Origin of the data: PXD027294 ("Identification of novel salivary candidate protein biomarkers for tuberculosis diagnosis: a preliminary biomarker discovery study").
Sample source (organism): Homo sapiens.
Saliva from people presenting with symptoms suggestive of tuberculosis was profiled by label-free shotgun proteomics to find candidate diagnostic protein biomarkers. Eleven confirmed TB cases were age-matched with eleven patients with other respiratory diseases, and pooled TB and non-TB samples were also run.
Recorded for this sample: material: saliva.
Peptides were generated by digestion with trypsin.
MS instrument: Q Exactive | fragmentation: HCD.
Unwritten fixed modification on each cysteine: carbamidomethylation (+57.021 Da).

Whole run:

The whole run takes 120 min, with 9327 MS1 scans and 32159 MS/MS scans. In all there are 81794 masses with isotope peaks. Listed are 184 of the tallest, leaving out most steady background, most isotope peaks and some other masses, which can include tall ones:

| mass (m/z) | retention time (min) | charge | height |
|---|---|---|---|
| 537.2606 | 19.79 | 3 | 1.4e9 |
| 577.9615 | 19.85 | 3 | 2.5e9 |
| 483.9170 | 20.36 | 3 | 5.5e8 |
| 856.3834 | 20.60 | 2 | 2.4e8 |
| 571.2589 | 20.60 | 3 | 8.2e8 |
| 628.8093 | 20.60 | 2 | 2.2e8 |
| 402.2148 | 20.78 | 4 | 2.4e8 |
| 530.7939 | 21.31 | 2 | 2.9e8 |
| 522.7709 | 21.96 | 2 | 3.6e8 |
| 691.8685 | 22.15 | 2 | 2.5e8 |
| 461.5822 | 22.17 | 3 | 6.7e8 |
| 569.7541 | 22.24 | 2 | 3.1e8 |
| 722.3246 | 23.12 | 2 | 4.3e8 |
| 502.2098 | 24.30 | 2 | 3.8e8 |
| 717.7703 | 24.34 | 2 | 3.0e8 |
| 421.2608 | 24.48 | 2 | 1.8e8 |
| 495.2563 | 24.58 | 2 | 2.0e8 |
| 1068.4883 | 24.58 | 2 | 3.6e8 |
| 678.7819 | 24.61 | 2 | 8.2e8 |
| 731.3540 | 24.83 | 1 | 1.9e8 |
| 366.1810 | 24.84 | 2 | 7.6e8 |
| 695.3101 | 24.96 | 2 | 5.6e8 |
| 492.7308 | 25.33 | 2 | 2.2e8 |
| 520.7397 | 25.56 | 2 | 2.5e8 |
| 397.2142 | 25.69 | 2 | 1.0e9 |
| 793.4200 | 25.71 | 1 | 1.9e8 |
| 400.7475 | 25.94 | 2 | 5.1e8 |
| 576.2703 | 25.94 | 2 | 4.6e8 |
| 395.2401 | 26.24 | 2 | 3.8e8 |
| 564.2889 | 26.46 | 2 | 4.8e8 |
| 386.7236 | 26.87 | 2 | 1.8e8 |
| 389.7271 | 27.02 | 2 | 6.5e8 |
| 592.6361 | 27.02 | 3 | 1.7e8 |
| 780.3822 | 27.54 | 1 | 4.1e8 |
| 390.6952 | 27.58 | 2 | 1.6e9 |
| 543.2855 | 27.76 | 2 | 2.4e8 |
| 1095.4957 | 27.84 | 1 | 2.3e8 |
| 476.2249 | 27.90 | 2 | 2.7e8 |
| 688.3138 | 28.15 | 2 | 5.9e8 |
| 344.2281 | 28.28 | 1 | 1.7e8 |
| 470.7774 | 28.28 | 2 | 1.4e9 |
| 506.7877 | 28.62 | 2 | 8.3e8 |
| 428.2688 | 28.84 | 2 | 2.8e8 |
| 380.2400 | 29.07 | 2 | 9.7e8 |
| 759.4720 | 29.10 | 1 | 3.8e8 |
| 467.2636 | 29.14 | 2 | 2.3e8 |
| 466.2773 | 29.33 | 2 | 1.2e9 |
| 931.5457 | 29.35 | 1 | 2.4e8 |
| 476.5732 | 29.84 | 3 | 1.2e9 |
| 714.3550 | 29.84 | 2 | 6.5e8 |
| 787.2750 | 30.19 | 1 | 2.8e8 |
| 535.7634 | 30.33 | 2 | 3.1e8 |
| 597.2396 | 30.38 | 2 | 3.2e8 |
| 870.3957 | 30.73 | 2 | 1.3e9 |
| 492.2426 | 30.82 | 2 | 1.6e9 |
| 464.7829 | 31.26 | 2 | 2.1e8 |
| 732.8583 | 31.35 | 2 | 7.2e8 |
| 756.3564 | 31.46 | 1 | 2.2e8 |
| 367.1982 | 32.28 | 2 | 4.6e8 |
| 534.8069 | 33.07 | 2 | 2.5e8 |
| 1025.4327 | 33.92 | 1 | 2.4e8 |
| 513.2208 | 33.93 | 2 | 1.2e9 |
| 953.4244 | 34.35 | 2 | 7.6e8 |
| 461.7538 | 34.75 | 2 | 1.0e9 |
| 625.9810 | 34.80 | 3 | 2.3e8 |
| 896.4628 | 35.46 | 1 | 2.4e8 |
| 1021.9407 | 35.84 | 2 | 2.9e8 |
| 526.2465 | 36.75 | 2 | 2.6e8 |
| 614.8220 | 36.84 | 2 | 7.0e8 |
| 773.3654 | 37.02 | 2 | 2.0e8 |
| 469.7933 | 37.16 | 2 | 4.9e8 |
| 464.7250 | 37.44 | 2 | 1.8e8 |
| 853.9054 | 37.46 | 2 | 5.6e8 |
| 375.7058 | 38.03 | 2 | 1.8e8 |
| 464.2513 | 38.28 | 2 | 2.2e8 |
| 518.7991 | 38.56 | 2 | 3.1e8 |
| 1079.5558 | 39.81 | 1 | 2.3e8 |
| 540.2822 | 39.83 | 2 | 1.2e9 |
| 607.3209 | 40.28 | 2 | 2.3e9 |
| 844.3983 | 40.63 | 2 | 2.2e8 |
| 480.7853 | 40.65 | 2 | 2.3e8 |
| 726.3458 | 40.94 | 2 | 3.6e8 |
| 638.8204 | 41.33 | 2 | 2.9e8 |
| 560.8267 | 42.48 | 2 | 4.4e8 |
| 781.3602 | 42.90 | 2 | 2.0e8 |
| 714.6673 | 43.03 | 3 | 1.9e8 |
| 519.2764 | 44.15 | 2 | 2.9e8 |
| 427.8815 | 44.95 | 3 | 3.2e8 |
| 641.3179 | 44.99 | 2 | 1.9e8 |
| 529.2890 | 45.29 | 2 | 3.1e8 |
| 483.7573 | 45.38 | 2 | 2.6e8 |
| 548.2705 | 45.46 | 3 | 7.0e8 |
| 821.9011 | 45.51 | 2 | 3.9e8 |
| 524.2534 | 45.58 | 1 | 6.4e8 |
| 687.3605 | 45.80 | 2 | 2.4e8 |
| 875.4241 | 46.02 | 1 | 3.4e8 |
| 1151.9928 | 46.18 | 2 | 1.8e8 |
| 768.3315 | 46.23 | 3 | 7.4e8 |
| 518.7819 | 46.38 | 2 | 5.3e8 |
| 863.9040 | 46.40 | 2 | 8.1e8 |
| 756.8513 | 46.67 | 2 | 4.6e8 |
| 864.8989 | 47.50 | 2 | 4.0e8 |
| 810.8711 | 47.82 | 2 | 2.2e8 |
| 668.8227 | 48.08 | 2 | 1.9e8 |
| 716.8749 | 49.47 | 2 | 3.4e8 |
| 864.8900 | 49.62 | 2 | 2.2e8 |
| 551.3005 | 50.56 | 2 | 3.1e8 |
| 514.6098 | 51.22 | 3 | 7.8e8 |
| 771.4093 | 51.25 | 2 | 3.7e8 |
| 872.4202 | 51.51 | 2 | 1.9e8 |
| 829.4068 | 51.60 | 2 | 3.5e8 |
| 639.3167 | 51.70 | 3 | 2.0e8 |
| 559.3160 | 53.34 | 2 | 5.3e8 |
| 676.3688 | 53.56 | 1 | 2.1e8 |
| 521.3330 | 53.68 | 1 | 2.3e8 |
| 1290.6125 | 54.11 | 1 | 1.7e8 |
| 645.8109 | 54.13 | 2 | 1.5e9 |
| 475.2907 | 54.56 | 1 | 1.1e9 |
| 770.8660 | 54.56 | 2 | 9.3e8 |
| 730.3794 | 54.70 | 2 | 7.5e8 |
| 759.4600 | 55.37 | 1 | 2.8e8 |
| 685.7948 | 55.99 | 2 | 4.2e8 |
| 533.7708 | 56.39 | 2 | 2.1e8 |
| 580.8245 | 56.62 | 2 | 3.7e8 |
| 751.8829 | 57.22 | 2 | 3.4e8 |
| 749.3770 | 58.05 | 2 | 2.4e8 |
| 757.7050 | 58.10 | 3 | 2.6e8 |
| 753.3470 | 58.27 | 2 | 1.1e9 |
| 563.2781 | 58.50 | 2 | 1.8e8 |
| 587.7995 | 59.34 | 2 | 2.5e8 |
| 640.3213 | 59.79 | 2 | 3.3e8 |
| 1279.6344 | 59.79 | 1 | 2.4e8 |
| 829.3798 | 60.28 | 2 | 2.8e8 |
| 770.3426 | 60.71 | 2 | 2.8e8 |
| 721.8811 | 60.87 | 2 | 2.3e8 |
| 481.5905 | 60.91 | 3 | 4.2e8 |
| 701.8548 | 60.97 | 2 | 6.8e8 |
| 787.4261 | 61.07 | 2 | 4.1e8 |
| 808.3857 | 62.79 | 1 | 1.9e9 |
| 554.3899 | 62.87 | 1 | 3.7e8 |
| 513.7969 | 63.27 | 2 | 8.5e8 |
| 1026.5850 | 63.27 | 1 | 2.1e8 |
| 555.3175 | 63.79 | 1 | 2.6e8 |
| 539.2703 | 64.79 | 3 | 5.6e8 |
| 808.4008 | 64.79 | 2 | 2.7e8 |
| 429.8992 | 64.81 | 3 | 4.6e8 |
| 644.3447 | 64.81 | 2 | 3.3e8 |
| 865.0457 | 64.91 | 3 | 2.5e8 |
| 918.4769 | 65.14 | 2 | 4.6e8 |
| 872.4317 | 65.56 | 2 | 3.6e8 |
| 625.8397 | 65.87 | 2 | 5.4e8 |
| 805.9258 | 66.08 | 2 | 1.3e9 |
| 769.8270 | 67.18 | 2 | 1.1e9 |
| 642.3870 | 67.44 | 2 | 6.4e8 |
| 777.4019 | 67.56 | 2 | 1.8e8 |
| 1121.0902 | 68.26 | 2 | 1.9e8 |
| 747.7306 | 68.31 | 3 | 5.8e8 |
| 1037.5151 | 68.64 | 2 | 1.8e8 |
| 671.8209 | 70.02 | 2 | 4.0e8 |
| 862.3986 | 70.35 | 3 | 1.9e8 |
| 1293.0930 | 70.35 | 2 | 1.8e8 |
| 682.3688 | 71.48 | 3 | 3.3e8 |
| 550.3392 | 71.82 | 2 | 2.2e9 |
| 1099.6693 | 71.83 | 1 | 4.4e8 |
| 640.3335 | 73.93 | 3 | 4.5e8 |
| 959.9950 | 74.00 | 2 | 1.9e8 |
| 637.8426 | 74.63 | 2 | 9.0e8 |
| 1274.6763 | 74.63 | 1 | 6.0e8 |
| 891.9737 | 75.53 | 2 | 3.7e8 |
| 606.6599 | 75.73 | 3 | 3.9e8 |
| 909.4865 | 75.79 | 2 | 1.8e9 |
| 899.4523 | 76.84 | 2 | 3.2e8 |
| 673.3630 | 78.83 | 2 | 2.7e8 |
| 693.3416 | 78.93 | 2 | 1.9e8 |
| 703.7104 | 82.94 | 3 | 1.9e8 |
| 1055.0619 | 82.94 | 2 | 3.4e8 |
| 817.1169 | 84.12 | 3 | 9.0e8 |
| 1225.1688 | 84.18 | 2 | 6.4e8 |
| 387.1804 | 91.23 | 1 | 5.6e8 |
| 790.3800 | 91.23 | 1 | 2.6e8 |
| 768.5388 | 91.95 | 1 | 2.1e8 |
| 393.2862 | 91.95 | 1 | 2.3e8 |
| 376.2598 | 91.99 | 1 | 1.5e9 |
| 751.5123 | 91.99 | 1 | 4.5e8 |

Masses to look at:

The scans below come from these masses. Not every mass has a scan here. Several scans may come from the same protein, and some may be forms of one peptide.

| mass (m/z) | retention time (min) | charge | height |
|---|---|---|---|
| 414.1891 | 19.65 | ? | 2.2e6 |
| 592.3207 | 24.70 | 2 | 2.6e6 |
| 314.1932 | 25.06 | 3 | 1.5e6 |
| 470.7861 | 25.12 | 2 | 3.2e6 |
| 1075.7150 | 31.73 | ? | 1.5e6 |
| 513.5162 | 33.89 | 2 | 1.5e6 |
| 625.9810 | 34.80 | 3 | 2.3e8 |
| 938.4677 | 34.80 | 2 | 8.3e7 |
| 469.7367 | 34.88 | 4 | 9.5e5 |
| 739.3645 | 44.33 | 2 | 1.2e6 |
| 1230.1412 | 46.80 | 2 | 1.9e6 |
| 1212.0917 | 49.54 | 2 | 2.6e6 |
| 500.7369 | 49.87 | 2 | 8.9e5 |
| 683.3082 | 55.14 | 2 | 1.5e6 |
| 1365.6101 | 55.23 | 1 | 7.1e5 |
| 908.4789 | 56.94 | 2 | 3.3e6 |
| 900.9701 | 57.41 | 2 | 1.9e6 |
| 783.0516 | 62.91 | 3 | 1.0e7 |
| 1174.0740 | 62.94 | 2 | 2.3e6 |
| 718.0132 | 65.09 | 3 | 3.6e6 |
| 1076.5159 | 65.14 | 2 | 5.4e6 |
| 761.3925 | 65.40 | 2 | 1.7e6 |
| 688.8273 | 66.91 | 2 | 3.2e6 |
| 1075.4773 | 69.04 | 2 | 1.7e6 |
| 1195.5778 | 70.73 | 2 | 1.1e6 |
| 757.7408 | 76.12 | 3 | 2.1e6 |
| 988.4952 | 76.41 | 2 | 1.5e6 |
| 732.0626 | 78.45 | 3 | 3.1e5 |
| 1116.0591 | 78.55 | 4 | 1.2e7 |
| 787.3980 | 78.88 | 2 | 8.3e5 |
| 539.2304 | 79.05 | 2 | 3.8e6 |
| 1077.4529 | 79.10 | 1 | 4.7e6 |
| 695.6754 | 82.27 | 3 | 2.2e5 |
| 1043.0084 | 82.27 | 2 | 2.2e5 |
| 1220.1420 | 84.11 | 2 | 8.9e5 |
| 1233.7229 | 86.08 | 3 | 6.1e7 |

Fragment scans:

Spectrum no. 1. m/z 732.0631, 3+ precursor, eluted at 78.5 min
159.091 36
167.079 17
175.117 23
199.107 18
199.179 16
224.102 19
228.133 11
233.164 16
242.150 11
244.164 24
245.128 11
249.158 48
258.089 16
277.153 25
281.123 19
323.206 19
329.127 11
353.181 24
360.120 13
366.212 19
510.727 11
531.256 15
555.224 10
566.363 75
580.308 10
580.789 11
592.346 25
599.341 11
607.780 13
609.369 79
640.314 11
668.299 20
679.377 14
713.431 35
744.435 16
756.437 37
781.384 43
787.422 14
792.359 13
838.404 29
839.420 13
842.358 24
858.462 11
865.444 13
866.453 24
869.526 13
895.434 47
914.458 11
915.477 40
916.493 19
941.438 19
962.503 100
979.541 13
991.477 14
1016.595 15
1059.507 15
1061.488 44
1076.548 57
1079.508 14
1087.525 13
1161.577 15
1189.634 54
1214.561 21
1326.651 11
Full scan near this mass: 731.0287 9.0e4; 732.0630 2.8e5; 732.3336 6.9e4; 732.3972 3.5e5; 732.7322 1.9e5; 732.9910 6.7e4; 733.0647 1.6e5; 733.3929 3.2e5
Ranking: {"CPAPELLGGPSVFLFPPK[+43.0058]PK": "high"}
From: Immunoglobulin gamma-1 heavy chain (P0DOX5) (or a close relative)
Interpreted peaks:
609.369 → y5
895.434 → b9
1061.488 → b11-H2O
781.384 → b7
756.437 → y6
838.404 → b8
592.346 → y5-NH3
244.164 → y2
668.299 → b6
366.212 → internal PPK[+43.0058]
258.089 → b2
1016.595 → y8
1079.508 → b11
869.526 → y7
640.314 → a6
228.133 → internal LGG
329.127 → b3
555.224 → b5

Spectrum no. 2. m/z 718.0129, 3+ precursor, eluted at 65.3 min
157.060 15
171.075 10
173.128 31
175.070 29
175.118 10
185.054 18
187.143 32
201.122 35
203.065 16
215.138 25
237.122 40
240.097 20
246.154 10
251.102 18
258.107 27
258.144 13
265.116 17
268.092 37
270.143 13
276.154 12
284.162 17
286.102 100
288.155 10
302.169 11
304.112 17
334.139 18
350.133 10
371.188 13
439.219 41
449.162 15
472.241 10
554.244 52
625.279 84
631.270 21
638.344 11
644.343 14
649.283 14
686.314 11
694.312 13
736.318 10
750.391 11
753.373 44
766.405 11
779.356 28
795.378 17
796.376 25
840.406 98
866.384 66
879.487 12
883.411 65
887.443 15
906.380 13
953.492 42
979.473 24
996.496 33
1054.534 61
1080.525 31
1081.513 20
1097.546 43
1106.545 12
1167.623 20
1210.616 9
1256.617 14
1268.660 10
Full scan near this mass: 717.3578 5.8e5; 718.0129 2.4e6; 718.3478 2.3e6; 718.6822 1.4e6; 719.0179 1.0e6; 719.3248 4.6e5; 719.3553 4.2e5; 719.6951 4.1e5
Ranking: {"DSTYSLSSTLTLSK[+43.0058]ADYEK": "high"}
From: Immunoglobulin kappa light chain (P0DOX7) (or a close relative)
Interpreted peaks:
286.102 → b3-H2O
625.279 → y5
866.384 → y7-NH3
883.411 → y7
554.244 → y4
1097.546 → y9
439.219 → y3
237.122 → internal TY-CO
201.122 → internal SL
996.496 → y8
187.143 → internal TL-CO
1080.525 → y9-NH3
173.128 → internal SL-CO
175.070 → a2
779.356 → y6-NH3
215.138 → internal TL
796.376 → y6
979.473 → y8-NH3
185.054 → b2-H2O
251.102 → internal YS
304.112 → b3
265.116 → internal TY
284.162 → internal STL-H2O
203.065 → b2
449.162 → b4-H2O
649.283 → b6-H2O
270.143 → internal SLS-H2O
258.144 → y2-H2O
276.154 → y2
302.169 → internal STL
350.133 → internal ADY
736.318 → b7-H2O
288.155 → internal SLS
1210.616 → y10

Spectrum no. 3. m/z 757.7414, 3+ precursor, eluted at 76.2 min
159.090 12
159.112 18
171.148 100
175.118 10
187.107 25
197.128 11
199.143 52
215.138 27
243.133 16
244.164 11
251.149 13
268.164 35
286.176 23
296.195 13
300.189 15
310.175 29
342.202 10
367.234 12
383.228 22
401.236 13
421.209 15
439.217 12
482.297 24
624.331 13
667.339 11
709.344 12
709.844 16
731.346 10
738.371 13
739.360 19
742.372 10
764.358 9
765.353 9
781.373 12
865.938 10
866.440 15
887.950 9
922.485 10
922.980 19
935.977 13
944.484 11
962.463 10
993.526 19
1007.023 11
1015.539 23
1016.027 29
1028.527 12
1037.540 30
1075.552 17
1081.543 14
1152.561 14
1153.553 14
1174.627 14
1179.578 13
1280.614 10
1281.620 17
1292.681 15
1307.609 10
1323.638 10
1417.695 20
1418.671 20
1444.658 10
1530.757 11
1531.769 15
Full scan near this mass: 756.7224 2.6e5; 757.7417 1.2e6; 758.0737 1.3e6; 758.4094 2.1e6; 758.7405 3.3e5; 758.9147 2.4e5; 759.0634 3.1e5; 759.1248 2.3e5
Ranking: no confident match

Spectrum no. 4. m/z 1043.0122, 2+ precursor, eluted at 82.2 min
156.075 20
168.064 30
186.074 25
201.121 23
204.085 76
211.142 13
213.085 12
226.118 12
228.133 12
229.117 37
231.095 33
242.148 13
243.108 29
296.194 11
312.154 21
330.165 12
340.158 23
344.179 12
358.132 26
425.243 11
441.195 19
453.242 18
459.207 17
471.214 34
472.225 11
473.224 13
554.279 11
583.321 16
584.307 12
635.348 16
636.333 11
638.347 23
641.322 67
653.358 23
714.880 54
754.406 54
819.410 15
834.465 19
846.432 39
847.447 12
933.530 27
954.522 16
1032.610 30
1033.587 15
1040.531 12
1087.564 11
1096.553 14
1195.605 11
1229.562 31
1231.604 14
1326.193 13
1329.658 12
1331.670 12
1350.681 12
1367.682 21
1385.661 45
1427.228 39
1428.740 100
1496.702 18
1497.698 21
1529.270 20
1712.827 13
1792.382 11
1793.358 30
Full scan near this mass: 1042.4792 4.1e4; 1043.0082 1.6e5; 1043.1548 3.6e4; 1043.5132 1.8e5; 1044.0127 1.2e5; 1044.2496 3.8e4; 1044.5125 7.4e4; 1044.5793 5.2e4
Ranking: {"VETELQGVCDTVLGLLDSH": "very high"}
From: 14-3-3 protein sigma (SFN, P31947)
Interpreted peaks:
641.322 → y6
754.406 → y7
1385.661 → y13
229.117 → b2
471.214 → y4
1229.562 → y11
243.108 → y2
358.132 → y3
201.121 → a2
312.154 → b3-H2O
1497.698 → y14-NH3 isotope
156.075 → y1
441.195 → b4-H2O
1496.702 → y14-NH3
459.207 → b4
954.522 → y9
473.224 → internal ETEL
330.165 → b3
344.179 → internal TEL
584.307 → y5
554.279 → b5-H2O

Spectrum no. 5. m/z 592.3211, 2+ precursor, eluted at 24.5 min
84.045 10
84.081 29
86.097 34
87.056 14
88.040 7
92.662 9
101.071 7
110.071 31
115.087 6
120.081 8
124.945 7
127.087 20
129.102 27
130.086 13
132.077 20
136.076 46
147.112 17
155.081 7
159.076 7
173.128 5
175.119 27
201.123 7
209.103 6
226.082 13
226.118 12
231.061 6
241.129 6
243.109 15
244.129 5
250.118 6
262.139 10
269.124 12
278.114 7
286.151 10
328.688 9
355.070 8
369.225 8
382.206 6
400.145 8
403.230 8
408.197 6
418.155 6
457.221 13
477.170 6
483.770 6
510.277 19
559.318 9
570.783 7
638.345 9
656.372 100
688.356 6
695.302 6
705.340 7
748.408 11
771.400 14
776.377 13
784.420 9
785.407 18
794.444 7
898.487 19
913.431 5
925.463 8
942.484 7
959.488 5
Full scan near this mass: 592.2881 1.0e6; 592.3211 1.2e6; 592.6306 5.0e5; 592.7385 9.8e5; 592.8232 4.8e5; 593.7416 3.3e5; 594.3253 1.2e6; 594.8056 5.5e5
Ranking: {"NK[+43.0058]LFQPTHR": "moderate", "[+43.0058]-NKLFQPTHR": "very low"}
Too few site-determining ions to place the modification firmly.
From: Lactoperoxidase (LPO, P22079)
Interpreted peaks for the leading candidate:
86.097 → Imm-L/I
110.071 → Imm-H
175.119 → y1
898.487 → y7
510.277 → y4
785.407 → y6
87.056 → a1
269.124 → b2-NH3
84.045 → Imm-Q-NH3
286.151 → b2
638.345 → y5
120.081 → Imm-F
101.071 → Imm-Q
382.206 → b3-NH3

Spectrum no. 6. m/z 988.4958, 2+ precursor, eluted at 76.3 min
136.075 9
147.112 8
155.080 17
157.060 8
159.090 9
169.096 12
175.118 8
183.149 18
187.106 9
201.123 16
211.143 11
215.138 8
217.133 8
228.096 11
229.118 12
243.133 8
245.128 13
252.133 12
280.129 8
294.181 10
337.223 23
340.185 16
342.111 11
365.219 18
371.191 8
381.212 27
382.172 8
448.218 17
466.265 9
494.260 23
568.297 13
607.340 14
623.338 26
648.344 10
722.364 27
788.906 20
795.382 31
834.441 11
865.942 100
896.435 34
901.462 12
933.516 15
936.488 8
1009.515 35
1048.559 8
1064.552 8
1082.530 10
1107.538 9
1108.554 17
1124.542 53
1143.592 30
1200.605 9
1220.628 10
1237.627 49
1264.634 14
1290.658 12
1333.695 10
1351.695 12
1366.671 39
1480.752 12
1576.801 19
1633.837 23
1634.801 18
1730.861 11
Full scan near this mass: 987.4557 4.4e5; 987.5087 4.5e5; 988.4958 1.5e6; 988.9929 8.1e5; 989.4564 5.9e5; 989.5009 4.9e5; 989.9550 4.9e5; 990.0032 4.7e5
Ranking: {"SSAPGPLELDLTGDLESFK": "very high"}
From: Rho GDP-dissociation inhibitor 1 (ARHGDIA, P52565)
Interpreted peaks:
865.942 → y16++
1124.542 → y10
1237.627 → y11
1366.671 → y12
1009.515 → y9
896.435 → y8
795.382 → y7
381.212 → y3
623.338 → y5
1633.837 → y15
494.260 → internal PGPLE
788.906 → y14++
1576.801 → y14
365.219 → internal PGPL
183.149 → internal PL-CO
155.080 → internal PG
201.123 → internal LD-CO
340.185 → internal PLE
607.340 → internal PGPLEL
568.297 → internal PLELD
252.133 → internal PGP
901.462 → y17++
229.118 → internal LD
169.096 → internal AP
228.096 → b3-H2O
211.143 → internal PL
294.181 → y2
157.060 → b2-H2O
215.138 → internal LT
243.133 → internal LE
147.112 → y1
382.172 → b5-H2O

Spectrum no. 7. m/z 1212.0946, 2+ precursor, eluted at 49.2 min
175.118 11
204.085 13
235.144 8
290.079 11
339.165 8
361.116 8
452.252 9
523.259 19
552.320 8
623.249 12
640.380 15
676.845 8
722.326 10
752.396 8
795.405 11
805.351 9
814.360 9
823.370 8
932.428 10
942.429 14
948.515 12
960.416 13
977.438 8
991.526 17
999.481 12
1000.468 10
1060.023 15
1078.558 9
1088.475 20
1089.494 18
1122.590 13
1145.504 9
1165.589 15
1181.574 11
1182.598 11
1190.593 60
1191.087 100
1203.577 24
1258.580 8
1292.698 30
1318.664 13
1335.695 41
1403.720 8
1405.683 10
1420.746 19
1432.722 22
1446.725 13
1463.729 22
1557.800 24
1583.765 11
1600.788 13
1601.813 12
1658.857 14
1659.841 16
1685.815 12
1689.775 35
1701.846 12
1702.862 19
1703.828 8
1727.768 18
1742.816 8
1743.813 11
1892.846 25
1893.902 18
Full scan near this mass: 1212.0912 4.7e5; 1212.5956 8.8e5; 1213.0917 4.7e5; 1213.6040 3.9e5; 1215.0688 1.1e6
Ranking: {"VYACEVTHQGLSSPVTK[+43.0058]SFNR": "high"}
From: Immunoglobulin kappa light chain (P0DOX7) (or a close relative)
Interpreted peaks:
1335.695 → y12
1203.577 → precursor-NH3++
1088.475 → b9
1702.862 → y15 isotope
523.259 → y4
991.526 → y8
1165.589 → y10
1318.664 → y12-NH3
1446.725 → y13-NH3
960.416 → b8
1701.846 → y15
623.249 → b5
175.118 → y1
795.405 → y6
932.428 → a8
1078.558 → y9
1145.504 → b10
805.351 → b7-H2O
1258.580 → b11
361.116 → internal ACE
235.144 → a2

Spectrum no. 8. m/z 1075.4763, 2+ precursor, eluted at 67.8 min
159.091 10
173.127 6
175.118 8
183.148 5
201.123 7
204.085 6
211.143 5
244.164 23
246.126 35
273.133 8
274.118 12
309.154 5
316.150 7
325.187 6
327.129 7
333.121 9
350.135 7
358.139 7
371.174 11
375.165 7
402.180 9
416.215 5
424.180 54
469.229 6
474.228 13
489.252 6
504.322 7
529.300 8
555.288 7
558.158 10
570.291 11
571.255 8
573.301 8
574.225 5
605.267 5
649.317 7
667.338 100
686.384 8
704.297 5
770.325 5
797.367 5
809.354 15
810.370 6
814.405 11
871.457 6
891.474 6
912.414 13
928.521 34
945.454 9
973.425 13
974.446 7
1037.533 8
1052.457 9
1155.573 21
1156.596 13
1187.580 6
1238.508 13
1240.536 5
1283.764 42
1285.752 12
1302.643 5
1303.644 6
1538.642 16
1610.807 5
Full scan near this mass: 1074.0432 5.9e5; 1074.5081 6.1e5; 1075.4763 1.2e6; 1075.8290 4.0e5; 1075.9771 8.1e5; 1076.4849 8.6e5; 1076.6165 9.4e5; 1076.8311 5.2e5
Ranking: {"CIQGDNCFPIMFPPNDPK": "very high"}
From: Lactoperoxidase (LPO, P22079)
Interpreted peaks:
667.338 → y6
424.180 → internal PPND
246.126 → a2
244.164 → y2
1155.573 → y10
274.118 → b2
570.291 → y5
814.405 → y7
402.180 → b3
945.454 → y8
649.317 → y6-H2O
327.129 → internal PND
1303.644 → y11 isotope
489.252 → internal FPIM
797.367 → y7-NH3
1302.643 → y11
309.154 → internal PPN
574.225 → b5

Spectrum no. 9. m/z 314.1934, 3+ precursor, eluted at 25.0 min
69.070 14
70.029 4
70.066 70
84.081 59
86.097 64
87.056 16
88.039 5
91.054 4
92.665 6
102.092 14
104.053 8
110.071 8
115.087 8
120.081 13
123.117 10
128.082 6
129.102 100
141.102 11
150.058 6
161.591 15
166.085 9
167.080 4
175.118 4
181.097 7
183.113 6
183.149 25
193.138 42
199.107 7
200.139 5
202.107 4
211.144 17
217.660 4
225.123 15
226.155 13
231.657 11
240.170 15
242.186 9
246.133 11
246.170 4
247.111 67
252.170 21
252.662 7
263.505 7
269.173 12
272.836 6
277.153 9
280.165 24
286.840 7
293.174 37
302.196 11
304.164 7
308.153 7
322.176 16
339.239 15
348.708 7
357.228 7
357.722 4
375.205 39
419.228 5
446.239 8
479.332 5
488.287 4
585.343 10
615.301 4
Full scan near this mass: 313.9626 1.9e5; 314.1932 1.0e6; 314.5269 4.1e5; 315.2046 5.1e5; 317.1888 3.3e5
Ranking: {"NLKPIKPM": "very high"}
From: Phosphoglycerate mutase 1 (PGAM1, P18669) (or a close relative)
Interpreted peaks:
70.066 → Imm-P
247.111 → y2
86.097 → Imm-L/I
84.081 → Imm-K-NH3
375.205 → y3
293.174 → y5++
87.056 → a1
339.239 → internal LKP
585.343 → y5
104.053 → Imm-M
348.708 → y6-NH3++
150.058 → y1
200.139 → a2
488.287 → y4

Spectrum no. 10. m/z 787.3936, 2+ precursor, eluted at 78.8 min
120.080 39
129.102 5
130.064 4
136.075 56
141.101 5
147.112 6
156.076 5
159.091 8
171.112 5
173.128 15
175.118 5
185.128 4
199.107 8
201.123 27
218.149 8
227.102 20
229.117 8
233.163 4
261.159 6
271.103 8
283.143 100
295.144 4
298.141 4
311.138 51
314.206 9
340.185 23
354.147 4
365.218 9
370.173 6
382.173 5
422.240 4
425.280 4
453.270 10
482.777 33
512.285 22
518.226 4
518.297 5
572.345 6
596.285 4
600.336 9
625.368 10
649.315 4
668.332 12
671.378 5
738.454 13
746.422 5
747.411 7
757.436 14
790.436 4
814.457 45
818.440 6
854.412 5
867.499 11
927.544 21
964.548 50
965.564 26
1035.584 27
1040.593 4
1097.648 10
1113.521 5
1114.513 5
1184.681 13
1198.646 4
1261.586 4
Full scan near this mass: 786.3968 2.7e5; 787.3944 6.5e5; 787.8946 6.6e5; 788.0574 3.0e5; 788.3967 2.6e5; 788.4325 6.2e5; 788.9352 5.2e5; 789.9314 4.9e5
Ranking: {"SLLFMQWGQIVDH": "high"}
From: Lactoperoxidase (LPO, P22079)
Interpreted peaks:
120.080 → Imm-F
201.123 → b2
173.128 → a2
668.332 → y6
314.206 → b3
271.103 → y2
159.091 → Imm-W
370.173 → y3
156.076 → y1
1113.521 → y9
854.412 → y7

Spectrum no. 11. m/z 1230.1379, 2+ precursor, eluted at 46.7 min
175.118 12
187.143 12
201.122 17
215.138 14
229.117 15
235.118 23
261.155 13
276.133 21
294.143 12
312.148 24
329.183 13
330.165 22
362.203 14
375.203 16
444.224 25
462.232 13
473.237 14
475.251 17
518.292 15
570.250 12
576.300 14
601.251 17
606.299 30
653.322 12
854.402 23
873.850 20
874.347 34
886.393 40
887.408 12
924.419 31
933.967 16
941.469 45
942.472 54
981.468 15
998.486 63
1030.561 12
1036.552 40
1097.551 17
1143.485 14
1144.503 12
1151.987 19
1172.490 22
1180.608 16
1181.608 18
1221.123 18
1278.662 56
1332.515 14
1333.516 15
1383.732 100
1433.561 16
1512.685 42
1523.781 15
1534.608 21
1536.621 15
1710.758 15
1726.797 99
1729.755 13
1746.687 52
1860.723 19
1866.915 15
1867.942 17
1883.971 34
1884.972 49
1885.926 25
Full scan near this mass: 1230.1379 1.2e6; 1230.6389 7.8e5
Ranking: {"VFQSLPHENKPLTLSNYQTNK with an M+1 precursor": "high"}
From: Cystatin-B (CSTB, P04080)
Interpreted peaks:
1278.662 → y11
942.472 → y16++
1884.972 → y16 isotope
1883.971 → y16
606.299 → internal PHENK
444.224 → b4-H2O
854.402 → y7
1181.608 → y10
1221.123 → precursor-NH3++
1097.551 → y19-H2O++
375.203 → b3
933.967 → y16-NH3++
1180.608 → b10
1866.915 → y16-NH3
473.237 → y4-NH3
362.203 → y3
329.183 → internal QSL
261.155 → y2
462.232 → b4
653.322 → y5

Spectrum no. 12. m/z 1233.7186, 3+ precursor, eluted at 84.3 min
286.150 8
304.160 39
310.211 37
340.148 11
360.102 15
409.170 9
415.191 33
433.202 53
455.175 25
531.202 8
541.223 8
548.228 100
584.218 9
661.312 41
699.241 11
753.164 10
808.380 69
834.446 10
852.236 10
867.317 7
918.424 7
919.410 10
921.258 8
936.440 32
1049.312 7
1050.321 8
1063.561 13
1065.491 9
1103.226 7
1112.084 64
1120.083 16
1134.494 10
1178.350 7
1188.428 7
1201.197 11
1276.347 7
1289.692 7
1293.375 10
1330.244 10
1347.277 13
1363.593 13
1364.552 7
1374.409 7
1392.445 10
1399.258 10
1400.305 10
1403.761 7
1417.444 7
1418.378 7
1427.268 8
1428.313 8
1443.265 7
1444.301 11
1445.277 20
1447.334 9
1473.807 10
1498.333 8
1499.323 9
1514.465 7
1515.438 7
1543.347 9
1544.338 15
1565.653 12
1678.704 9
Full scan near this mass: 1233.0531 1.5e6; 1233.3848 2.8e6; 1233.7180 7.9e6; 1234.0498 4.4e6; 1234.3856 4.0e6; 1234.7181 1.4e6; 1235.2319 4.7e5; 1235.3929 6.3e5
Ranking: not identified

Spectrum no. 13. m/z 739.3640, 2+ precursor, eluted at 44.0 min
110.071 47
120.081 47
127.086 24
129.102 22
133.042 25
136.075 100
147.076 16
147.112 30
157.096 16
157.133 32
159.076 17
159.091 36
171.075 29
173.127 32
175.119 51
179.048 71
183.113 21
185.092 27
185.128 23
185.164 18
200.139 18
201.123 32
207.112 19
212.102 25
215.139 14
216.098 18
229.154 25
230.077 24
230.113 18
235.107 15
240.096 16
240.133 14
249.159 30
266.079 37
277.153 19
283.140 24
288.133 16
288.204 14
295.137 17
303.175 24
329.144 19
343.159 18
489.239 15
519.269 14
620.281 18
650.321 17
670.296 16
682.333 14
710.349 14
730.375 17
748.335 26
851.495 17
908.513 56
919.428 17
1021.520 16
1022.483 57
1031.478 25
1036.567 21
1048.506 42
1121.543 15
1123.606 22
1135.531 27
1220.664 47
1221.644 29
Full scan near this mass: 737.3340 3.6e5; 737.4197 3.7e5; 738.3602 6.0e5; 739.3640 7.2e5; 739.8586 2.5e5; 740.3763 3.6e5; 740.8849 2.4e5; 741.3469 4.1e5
Ranking: {"ALSTWK[+43.0058]QMGEQR": "moderate"}
From: Purine nucleoside phosphorylase (PNP, P00491), if the peptide is right
Interpreted peaks:
175.119 → y1
159.091 → Imm-W
157.133 → a2
748.335 → y6
303.175 → y2
185.128 → b2
620.281 → y5
730.375 → b6
919.428 → y7
489.239 → y4

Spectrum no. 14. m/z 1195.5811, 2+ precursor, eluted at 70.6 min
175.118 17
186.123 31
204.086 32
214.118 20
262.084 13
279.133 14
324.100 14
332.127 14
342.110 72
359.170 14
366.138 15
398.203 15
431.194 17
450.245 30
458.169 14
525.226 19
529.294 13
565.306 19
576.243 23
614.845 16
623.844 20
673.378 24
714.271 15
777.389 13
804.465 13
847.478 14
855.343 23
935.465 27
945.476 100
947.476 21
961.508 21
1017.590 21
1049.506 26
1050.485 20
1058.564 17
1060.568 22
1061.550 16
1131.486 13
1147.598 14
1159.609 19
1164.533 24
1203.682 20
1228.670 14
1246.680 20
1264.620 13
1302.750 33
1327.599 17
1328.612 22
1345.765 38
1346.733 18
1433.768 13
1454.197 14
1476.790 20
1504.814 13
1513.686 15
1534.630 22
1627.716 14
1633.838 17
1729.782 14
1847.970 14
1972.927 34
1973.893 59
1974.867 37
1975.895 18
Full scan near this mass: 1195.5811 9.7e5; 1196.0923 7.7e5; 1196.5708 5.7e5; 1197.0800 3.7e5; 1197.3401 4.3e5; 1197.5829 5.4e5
Ranking: {"LAGK[+43.0058]PTHVNVSVVMAEVDGTCY": "low"}
From: Isoform 1 of Immunoglobulin heavy constant alpha 1 (IGHA1, P01876-1), if the peptide is right
Interpreted peaks:
342.110 → y2
450.245 → internal HVNV
673.378 → b13++
961.508 → b9
1246.680 → b12
623.844 → b12++
1476.790 → b14
565.306 → b11-H2O++
431.194 → internal VMAE
614.845 → b12-H2O++
714.271 → y6
324.100 → y2-H2O
847.478 → b8
332.127 → internal MAE
1228.670 → b12-H2O

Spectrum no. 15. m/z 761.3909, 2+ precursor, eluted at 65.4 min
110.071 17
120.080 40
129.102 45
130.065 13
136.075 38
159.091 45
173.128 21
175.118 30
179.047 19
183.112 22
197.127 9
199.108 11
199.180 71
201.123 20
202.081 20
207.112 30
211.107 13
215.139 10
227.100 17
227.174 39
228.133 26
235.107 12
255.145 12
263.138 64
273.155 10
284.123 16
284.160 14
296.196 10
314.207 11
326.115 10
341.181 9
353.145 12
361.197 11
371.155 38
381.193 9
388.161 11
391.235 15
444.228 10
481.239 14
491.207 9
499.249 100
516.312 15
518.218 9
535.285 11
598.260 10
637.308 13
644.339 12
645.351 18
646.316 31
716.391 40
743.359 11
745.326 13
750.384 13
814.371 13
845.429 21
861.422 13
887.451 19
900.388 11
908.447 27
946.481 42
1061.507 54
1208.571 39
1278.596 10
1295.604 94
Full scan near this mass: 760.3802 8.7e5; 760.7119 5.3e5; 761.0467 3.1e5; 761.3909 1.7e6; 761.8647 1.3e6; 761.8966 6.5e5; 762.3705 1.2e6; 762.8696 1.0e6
Ranking: {"ILSFDTEAEVLER": "very high"}
From: 4-trimethylaminobutyraldehyde dehydrogenase (ALDH9A1, P49189)
Interpreted peaks:
1295.604 → y11
199.180 → a2
1061.507 → y9
946.481 → y8
716.391 → y6
120.080 → Imm-F
227.174 → b2
1208.571 → y10
175.118 → y1
845.429 → y7
645.351 → y5
516.312 → y4
314.207 → b3
296.196 → b3-H2O

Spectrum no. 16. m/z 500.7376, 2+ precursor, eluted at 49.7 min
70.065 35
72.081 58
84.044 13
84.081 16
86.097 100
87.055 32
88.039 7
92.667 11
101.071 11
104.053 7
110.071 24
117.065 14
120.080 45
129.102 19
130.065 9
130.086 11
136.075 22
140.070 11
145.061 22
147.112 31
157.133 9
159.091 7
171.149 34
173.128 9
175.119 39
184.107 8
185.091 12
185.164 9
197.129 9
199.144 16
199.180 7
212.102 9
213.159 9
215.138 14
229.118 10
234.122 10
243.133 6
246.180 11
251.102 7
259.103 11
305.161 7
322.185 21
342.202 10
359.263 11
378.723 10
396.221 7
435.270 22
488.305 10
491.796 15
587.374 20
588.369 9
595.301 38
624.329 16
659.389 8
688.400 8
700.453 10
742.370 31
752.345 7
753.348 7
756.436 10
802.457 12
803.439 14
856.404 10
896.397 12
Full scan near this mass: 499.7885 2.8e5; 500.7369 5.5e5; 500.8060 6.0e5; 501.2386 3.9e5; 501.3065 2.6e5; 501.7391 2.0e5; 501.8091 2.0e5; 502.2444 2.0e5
Ranking: {"SGNFCLFR": "very high"}
From: Serotransferrin (TF, P02787)
Interpreted peaks:
86.097 → Imm-L/I
120.080 → Imm-F
175.119 → y1
595.301 → y4
87.055 → Imm-N
742.370 → y5
145.061 → b2
435.270 → y3
322.185 → y2
117.065 → a2
259.103 → b3
856.404 → y6
305.161 → y2-NH3

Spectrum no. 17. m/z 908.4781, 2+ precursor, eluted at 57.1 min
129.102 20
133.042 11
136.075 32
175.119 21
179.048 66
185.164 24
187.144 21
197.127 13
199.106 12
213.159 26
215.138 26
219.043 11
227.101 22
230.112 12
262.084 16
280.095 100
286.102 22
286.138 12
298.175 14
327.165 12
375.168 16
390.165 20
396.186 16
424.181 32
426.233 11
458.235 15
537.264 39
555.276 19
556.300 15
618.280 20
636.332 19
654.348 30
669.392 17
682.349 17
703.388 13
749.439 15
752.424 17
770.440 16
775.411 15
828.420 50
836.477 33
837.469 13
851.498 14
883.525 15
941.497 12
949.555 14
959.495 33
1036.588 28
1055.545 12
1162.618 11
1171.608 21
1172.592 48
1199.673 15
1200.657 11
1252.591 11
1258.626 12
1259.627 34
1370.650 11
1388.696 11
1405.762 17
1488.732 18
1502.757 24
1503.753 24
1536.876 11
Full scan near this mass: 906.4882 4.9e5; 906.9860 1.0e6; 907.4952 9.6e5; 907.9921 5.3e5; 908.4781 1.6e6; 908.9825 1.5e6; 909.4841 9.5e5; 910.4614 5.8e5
Ranking: {"ESGPALVKPTQTLTLTC": "moderate"}
From: Immunoglobulin heavy variable 2-70D (IGHV2-70D, A0A0C4DH43) (or a close relative), if the peptide is right
Interpreted peaks:
280.095 → y2
179.048 → y1
537.264 → b6-H2O
424.181 → b5-H2O
654.348 → b7
555.276 → b6
636.332 → b7-H2O
1405.762 → b14-H2O
375.168 → y3-H2O
262.084 → y2-H2O
703.388 → b14-H2O++
327.165 → internal PTQ
1536.876 → b15
1162.618 → y10
133.042 → Imm-C(cam)

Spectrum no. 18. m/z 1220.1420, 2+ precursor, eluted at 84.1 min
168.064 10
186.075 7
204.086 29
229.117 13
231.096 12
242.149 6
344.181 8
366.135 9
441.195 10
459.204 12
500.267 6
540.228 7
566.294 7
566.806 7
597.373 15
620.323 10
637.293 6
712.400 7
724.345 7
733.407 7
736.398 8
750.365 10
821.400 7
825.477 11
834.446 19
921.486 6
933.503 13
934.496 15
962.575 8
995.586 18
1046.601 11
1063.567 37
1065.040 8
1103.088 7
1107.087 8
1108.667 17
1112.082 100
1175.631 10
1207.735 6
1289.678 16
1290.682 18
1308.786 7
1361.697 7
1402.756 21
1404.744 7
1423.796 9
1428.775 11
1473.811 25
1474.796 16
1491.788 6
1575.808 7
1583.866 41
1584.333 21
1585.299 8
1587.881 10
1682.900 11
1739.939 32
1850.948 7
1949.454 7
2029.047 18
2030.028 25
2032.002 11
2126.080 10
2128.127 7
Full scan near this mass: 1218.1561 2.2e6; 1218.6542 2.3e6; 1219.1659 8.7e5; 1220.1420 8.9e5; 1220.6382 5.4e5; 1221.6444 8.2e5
Against scan 4, the neutral mass is about 354.26 Da heavier. Shared peaks include scan 4's b2 and b4. Moved by the same mass: that scan's y2 to 597.373 (y5 here), y3 to 712.400 (y6 here), y4 to 825.477 (y7 here), y6 to 995.586 (y9 here), y7 to 1108.667 (y10 here).
Ranking: {"VETELQGVCDTVLGLLDSHLIK": "very high"}
From: 14-3-3 protein sigma (SFN, P31947)
Interpreted peaks:
1583.866 → y14
1739.939 → y16
995.586 → y9
1108.667 → y10
597.373 → y5
934.496 → y17++
229.117 → b2
459.204 → b4
1682.900 → y15
825.477 → y7
441.195 → b4-H2O
1423.796 → y13
344.181 → internal TEL
1850.948 → y17-NH3
1308.786 → y12
712.400 → y6
1207.735 → y11

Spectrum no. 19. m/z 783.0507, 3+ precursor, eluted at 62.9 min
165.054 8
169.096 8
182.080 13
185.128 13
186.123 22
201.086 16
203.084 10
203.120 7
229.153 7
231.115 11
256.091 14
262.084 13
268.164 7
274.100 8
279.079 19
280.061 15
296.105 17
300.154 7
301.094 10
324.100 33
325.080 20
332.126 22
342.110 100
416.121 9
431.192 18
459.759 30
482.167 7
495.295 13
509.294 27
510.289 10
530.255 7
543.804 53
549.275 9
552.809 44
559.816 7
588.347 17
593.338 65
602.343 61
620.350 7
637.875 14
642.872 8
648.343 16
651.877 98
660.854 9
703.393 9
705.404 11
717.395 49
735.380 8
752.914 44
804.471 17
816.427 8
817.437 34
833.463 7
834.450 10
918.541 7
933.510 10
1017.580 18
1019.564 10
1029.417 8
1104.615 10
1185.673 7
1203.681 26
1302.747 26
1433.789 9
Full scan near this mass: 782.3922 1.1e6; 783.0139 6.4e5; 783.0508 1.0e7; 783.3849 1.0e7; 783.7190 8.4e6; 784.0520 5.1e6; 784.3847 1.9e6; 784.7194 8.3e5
Ranking: {"LAGKPTHVNVSVVMAEVDGTCY": "very high"}
From: Isoform 1 of Immunoglobulin heavy constant alpha 1 (IGHA1, P01876-1)
Interpreted peaks:
342.110 → y2
651.877 → b13++
593.338 → b12-H2O++
602.343 → b12++
543.804 → b11-H2O++
717.395 → b14++
552.809 → b11++
752.914 → b15++
817.437 → b16++
324.100 → y2-H2O
459.759 → b9++
509.294 → b10++
1203.681 → b12
1302.747 → b13
332.126 → internal MAE
186.123 → internal GK
1017.580 → b10
431.192 → internal VMAE
804.471 → b8
201.086 → internal AE
648.343 → internal PTHVNV
256.091 → internal DGT-H2O
182.080 → y1
262.084 → internal TC
185.128 → b2
231.115 → internal VM
705.404 → b7
1104.615 → b11
203.084 → internal MA
549.275 → internal PTHVN
1433.789 → b14
642.872 → b13-H2O++
274.100 → internal DGT
1185.673 → b12-H2O
482.167 → y4-H2O
203.120 → internal VM-CO
300.154 → internal AEV

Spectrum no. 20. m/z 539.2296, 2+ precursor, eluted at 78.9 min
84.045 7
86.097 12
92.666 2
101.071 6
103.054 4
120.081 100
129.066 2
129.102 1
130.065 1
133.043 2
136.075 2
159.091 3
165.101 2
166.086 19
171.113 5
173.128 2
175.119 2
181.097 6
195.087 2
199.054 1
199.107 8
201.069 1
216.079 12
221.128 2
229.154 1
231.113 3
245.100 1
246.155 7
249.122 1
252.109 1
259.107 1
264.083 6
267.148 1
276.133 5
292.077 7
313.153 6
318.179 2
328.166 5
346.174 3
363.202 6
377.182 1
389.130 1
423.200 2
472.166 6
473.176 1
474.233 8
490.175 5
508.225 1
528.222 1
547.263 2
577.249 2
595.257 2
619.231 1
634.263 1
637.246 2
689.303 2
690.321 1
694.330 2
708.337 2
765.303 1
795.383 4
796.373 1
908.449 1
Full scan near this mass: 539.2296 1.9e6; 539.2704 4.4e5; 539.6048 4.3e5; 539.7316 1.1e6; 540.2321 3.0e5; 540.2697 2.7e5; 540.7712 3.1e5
Ranking: {"CMPTFQFF": "very high"}
From: Thioredoxin (TXN, P10599)
Interpreted peaks:
120.081 → Imm-F
166.086 → y1
199.107 → internal PT
474.233 → internal PTFQ
84.045 → Imm-Q-NH3
292.077 → b2
101.071 → Imm-Q
264.083 → a2
181.097 → internal PT-H2O
313.153 → y2
472.166 → b4-H2O
490.175 → b4
171.113 → internal PT-CO
276.133 → internal FQ
328.166 → internal PTF-H2O
231.113 → internal TF-H2O
346.174 → internal PTF
221.128 → internal TF-CO
133.043 → a1
637.246 → b5
423.200 → y3-H2O
389.130 → b3
377.182 → internal TFQ
619.231 → b5-H2O
765.303 → b6
249.122 → internal TF

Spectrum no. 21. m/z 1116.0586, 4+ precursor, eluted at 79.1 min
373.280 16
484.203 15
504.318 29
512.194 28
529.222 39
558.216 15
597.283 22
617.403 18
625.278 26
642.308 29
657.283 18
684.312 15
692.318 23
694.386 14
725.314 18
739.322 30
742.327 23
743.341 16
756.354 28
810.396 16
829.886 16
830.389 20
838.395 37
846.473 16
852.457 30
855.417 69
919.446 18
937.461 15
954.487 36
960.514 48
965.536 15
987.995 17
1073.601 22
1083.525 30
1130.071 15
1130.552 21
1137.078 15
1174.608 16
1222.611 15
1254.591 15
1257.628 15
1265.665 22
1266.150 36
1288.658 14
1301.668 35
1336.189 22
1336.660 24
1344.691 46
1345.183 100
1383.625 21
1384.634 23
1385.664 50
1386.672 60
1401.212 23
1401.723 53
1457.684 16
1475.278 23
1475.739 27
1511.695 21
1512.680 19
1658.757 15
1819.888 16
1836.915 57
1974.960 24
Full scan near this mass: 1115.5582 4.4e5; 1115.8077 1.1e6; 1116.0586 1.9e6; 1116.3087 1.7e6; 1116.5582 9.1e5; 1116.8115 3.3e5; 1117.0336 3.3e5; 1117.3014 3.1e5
Ranking: {"LGEDNINVVEGNEQFIS[+27.9949]ASKSIVH[+15.9949]PSYNSNTLNNDIMLIK": "very low", "LGEDNINVVEGNEQFIS[+27.9949]ASKSIVHP[+15.9949]SYNSNTLNNDIMLIK": "very low"}
Too few site-determining ions to place the modification firmly.
From: Serine protease 1 (PRSS1, P00760, Bos taurus), a common contaminant, if the peptide is right
Interpreted peaks for the leading candidate:
855.417 → b8
1836.915 → y16
960.514 → y8
529.222 → b5
838.395 → b8-NH3
954.487 → b9
1083.525 → b10
739.322 → b7-NH3
642.308 → b6
504.318 → y4
512.194 → b5-NH3
756.354 → b7
1475.739 → y26++
625.278 → b6-NH3
1336.660 → y24-H2O++
1384.634 → b13 isotope
1073.601 → y9
1511.695 → b14
1383.625 → b13
617.403 → y5
1819.888 → y16-NH3
846.473 → y7
373.280 → y3
937.461 → b9-NH3
1658.757 → b15
1254.591 → b12

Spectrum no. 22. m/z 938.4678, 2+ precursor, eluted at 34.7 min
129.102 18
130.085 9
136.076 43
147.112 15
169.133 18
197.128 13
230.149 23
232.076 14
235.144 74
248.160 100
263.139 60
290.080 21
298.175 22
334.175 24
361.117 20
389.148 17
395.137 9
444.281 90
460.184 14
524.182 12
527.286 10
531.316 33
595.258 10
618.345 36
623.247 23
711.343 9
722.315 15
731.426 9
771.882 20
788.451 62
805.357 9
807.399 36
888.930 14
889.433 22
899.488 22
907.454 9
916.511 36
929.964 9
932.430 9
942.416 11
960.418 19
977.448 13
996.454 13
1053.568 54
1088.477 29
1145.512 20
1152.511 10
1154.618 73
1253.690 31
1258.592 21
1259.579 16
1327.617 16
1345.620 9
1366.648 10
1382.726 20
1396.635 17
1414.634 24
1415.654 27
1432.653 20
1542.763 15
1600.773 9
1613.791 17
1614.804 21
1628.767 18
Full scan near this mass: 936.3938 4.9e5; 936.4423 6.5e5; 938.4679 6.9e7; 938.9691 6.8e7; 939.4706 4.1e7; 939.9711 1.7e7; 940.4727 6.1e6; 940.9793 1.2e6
Against scan 7, the neutral mass is about 547.25 Da lighter. Shared peaks include scan 7's b5, b8, b9, b10 and b11. Moved by the same mass: scan 7's y8 to 444.281 (y4 here), y9 to 531.316 (y5 here), y10 to 618.345 (y6 here), y12 to 788.451 (y8 here), y15 to 1154.618 (y11 here).
Ranking: {"VYACEVTHQGLSSPVTK": "very high"}
From: Immunoglobulin kappa light chain (P0DOX7) (or a close relative)
Interpreted peaks:
248.160 → y2
444.281 → y4
235.144 → a2
1154.618 → y11
788.451 → y8
263.139 → b2
1053.568 → y10
136.076 → Imm-Y
807.399 → y15++
618.345 → y6
916.511 → y9
531.316 → y5
1253.690 → y12
1088.477 → b9
334.175 → b3
1414.634 → b13-H2O
230.149 → y2-H2O
623.247 → b5
899.488 → y9-NH3
889.433 → y16++ isotope
298.175 → internal PVT
290.080 → internal CE
1614.804 → y15 isotope
1258.592 → b11
1382.726 → y13
771.882 → y14++
1145.512 → b10
1432.653 → b13
361.117 → internal ACE
960.418 → b8
129.102 → y1-H2O
169.133 → internal PV-CO
1628.767 → b15
389.148 → internal CEV
1613.791 → y15
1327.617 → b12-H2O
147.112 → y1
722.315 → b6
1542.763 → y14
460.184 → internal ACEV
888.930 → y16++
232.076 → internal AC
197.128 → internal PV
524.182 → internal YACE
942.416 → b8-H2O
595.258 → a5
527.286 → y10++
130.085 → y1-NH3
1600.773 → a15
929.964 → precursor-NH3++
932.430 → a8
1345.620 → b12
731.426 → y7
805.357 → b7-H2O
395.137 → internal YAC

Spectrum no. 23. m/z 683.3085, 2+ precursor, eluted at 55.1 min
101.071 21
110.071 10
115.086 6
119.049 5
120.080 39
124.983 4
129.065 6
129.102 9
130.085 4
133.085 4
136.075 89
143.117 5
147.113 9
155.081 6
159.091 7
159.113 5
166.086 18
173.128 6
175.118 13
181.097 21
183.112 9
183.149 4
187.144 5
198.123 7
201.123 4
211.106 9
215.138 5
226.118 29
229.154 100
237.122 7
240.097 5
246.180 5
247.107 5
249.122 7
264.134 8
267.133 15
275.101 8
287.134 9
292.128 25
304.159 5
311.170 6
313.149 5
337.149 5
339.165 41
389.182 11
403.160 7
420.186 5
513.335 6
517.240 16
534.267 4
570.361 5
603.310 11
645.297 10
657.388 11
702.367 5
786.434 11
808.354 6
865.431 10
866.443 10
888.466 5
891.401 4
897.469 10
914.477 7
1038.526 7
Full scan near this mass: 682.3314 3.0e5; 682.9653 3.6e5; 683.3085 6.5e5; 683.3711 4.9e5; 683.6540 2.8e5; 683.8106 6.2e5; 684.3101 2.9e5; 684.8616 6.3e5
Ranking: {"YQPQYQQYTF": "very high"}
From: Statherin (STATH, P02808)
Interpreted peaks:
136.075 → Imm-Y
120.080 → Imm-F
292.128 → b2
101.071 → Imm-Q
166.086 → y1
517.240 → b4
267.133 → y2
389.182 → b3
645.297 → internal PQYQQ
275.101 → b2-NH3
264.134 → a2
249.122 → y2-H2O
808.354 → b6
420.186 → internal QYQ

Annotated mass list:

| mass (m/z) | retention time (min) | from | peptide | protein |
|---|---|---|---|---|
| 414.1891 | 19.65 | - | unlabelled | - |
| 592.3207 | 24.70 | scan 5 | NK[+43.0058]LFQPTHR (site uncertain) | LPO |
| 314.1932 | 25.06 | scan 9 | NLKPIKPM | PGAM1 (or a close relative) |
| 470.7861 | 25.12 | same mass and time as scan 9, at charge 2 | NLKPIKPM | PGAM1 (or a close relative) |
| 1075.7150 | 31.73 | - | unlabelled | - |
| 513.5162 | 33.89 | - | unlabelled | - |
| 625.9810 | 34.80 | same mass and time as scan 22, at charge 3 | VYACEVTHQGLSSPVTK | Immunoglobulin kappa light chain (P0DOX7) (or a close relative) |
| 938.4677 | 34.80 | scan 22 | VYACEVTHQGLSSPVTK | Immunoglobulin kappa light chain (P0DOX7) (or a close relative) |
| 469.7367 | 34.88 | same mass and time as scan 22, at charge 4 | VYACEVTHQGLSSPVTK | Immunoglobulin kappa light chain (P0DOX7) (or a close relative) |
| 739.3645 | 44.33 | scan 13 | ALSTWK[+43.0058]QMGEQR (uncertain) | PNP, if the peptide is right |
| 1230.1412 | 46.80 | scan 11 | VFQSLPHENKPLTLSNYQTNK with an M+1 precursor | CSTB |
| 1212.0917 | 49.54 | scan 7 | VYACEVTHQGLSSPVTK[+43.0058]SFNR | Immunoglobulin kappa light chain (P0DOX7) (or a close relative) |
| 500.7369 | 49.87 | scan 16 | SGNFCLFR | TF |
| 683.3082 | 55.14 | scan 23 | YQPQYQQYTF | STATH |
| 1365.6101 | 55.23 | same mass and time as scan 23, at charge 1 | YQPQYQQYTF | STATH |
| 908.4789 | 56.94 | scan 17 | ESGPALVKPTQTLTLTC (uncertain) | IGHV2-70D (or a close relative), if the peptide is right |
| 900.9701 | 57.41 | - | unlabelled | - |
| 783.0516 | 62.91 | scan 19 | LAGKPTHVNVSVVMAEVDGTCY | IGHA1 |
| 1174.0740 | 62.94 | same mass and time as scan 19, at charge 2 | LAGKPTHVNVSVVMAEVDGTCY | IGHA1 |
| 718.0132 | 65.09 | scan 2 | DSTYSLSSTLTLSK[+43.0058]ADYEK | Immunoglobulin kappa light chain (P0DOX7) (or a close relative) |
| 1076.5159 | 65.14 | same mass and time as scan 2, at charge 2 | DSTYSLSSTLTLSK[+43.0058]ADYEK | Immunoglobulin kappa light chain (P0DOX7) (or a close relative) |
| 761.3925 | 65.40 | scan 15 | ILSFDTEAEVLER | ALDH9A1 |
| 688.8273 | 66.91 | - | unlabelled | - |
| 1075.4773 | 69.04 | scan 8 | CIQGDNCFPIMFPPNDPK | LPO |
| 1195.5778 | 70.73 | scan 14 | LAGK[+43.0058]PTHVNVSVVMAEVDGTCY (only a guess) | IGHA1, if the peptide is right |
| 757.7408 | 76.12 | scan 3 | unlabelled | - |
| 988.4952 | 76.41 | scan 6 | SSAPGPLELDLTGDLESFK | ARHGDIA |
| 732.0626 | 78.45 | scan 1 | CPAPELLGGPSVFLFPPK[+43.0058]PK | Immunoglobulin gamma-1 heavy chain (P0DOX5) (or a close relative) |
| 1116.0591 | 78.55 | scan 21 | LGEDNINVVEGNEQFIS[+27.9949]ASKSIVH[+15.9949]PSYNSNTLNNDIMLIK (only a guess) | PRSS1 of Bos taurus, a contaminant, if the peptide is right |
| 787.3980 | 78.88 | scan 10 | SLLFMQWGQIVDH | LPO |
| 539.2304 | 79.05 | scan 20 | CMPTFQFF | TXN |
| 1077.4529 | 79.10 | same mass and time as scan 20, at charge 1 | CMPTFQFF | TXN |
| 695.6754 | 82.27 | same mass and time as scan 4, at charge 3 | VETELQGVCDTVLGLLDSH | SFN |
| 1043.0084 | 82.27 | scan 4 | VETELQGVCDTVLGLLDSH | SFN |
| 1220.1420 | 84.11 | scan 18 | VETELQGVCDTVLGLLDSHLIK | SFN |
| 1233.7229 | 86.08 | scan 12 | unlabelled | - |

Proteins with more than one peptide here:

- Scans 2, 7 and 22: 3 peptides of Immunoglobulin kappa light chain (P0DOX7). These scans cover residues 170-188 and 191-211 of its 214 residues. Each could also come from a close relative.
- Scans 4 and 18: 2 peptides of 14-3-3 protein sigma (SFN, P31947). These scans cover residues 88-109 of its 248 residues.
- Scans 5, 8 and 10: 3 peptides of Lactoperoxidase (LPO, P22079). These scans cover residues 214-226, 250-267 and 536-544 of its 712 residues.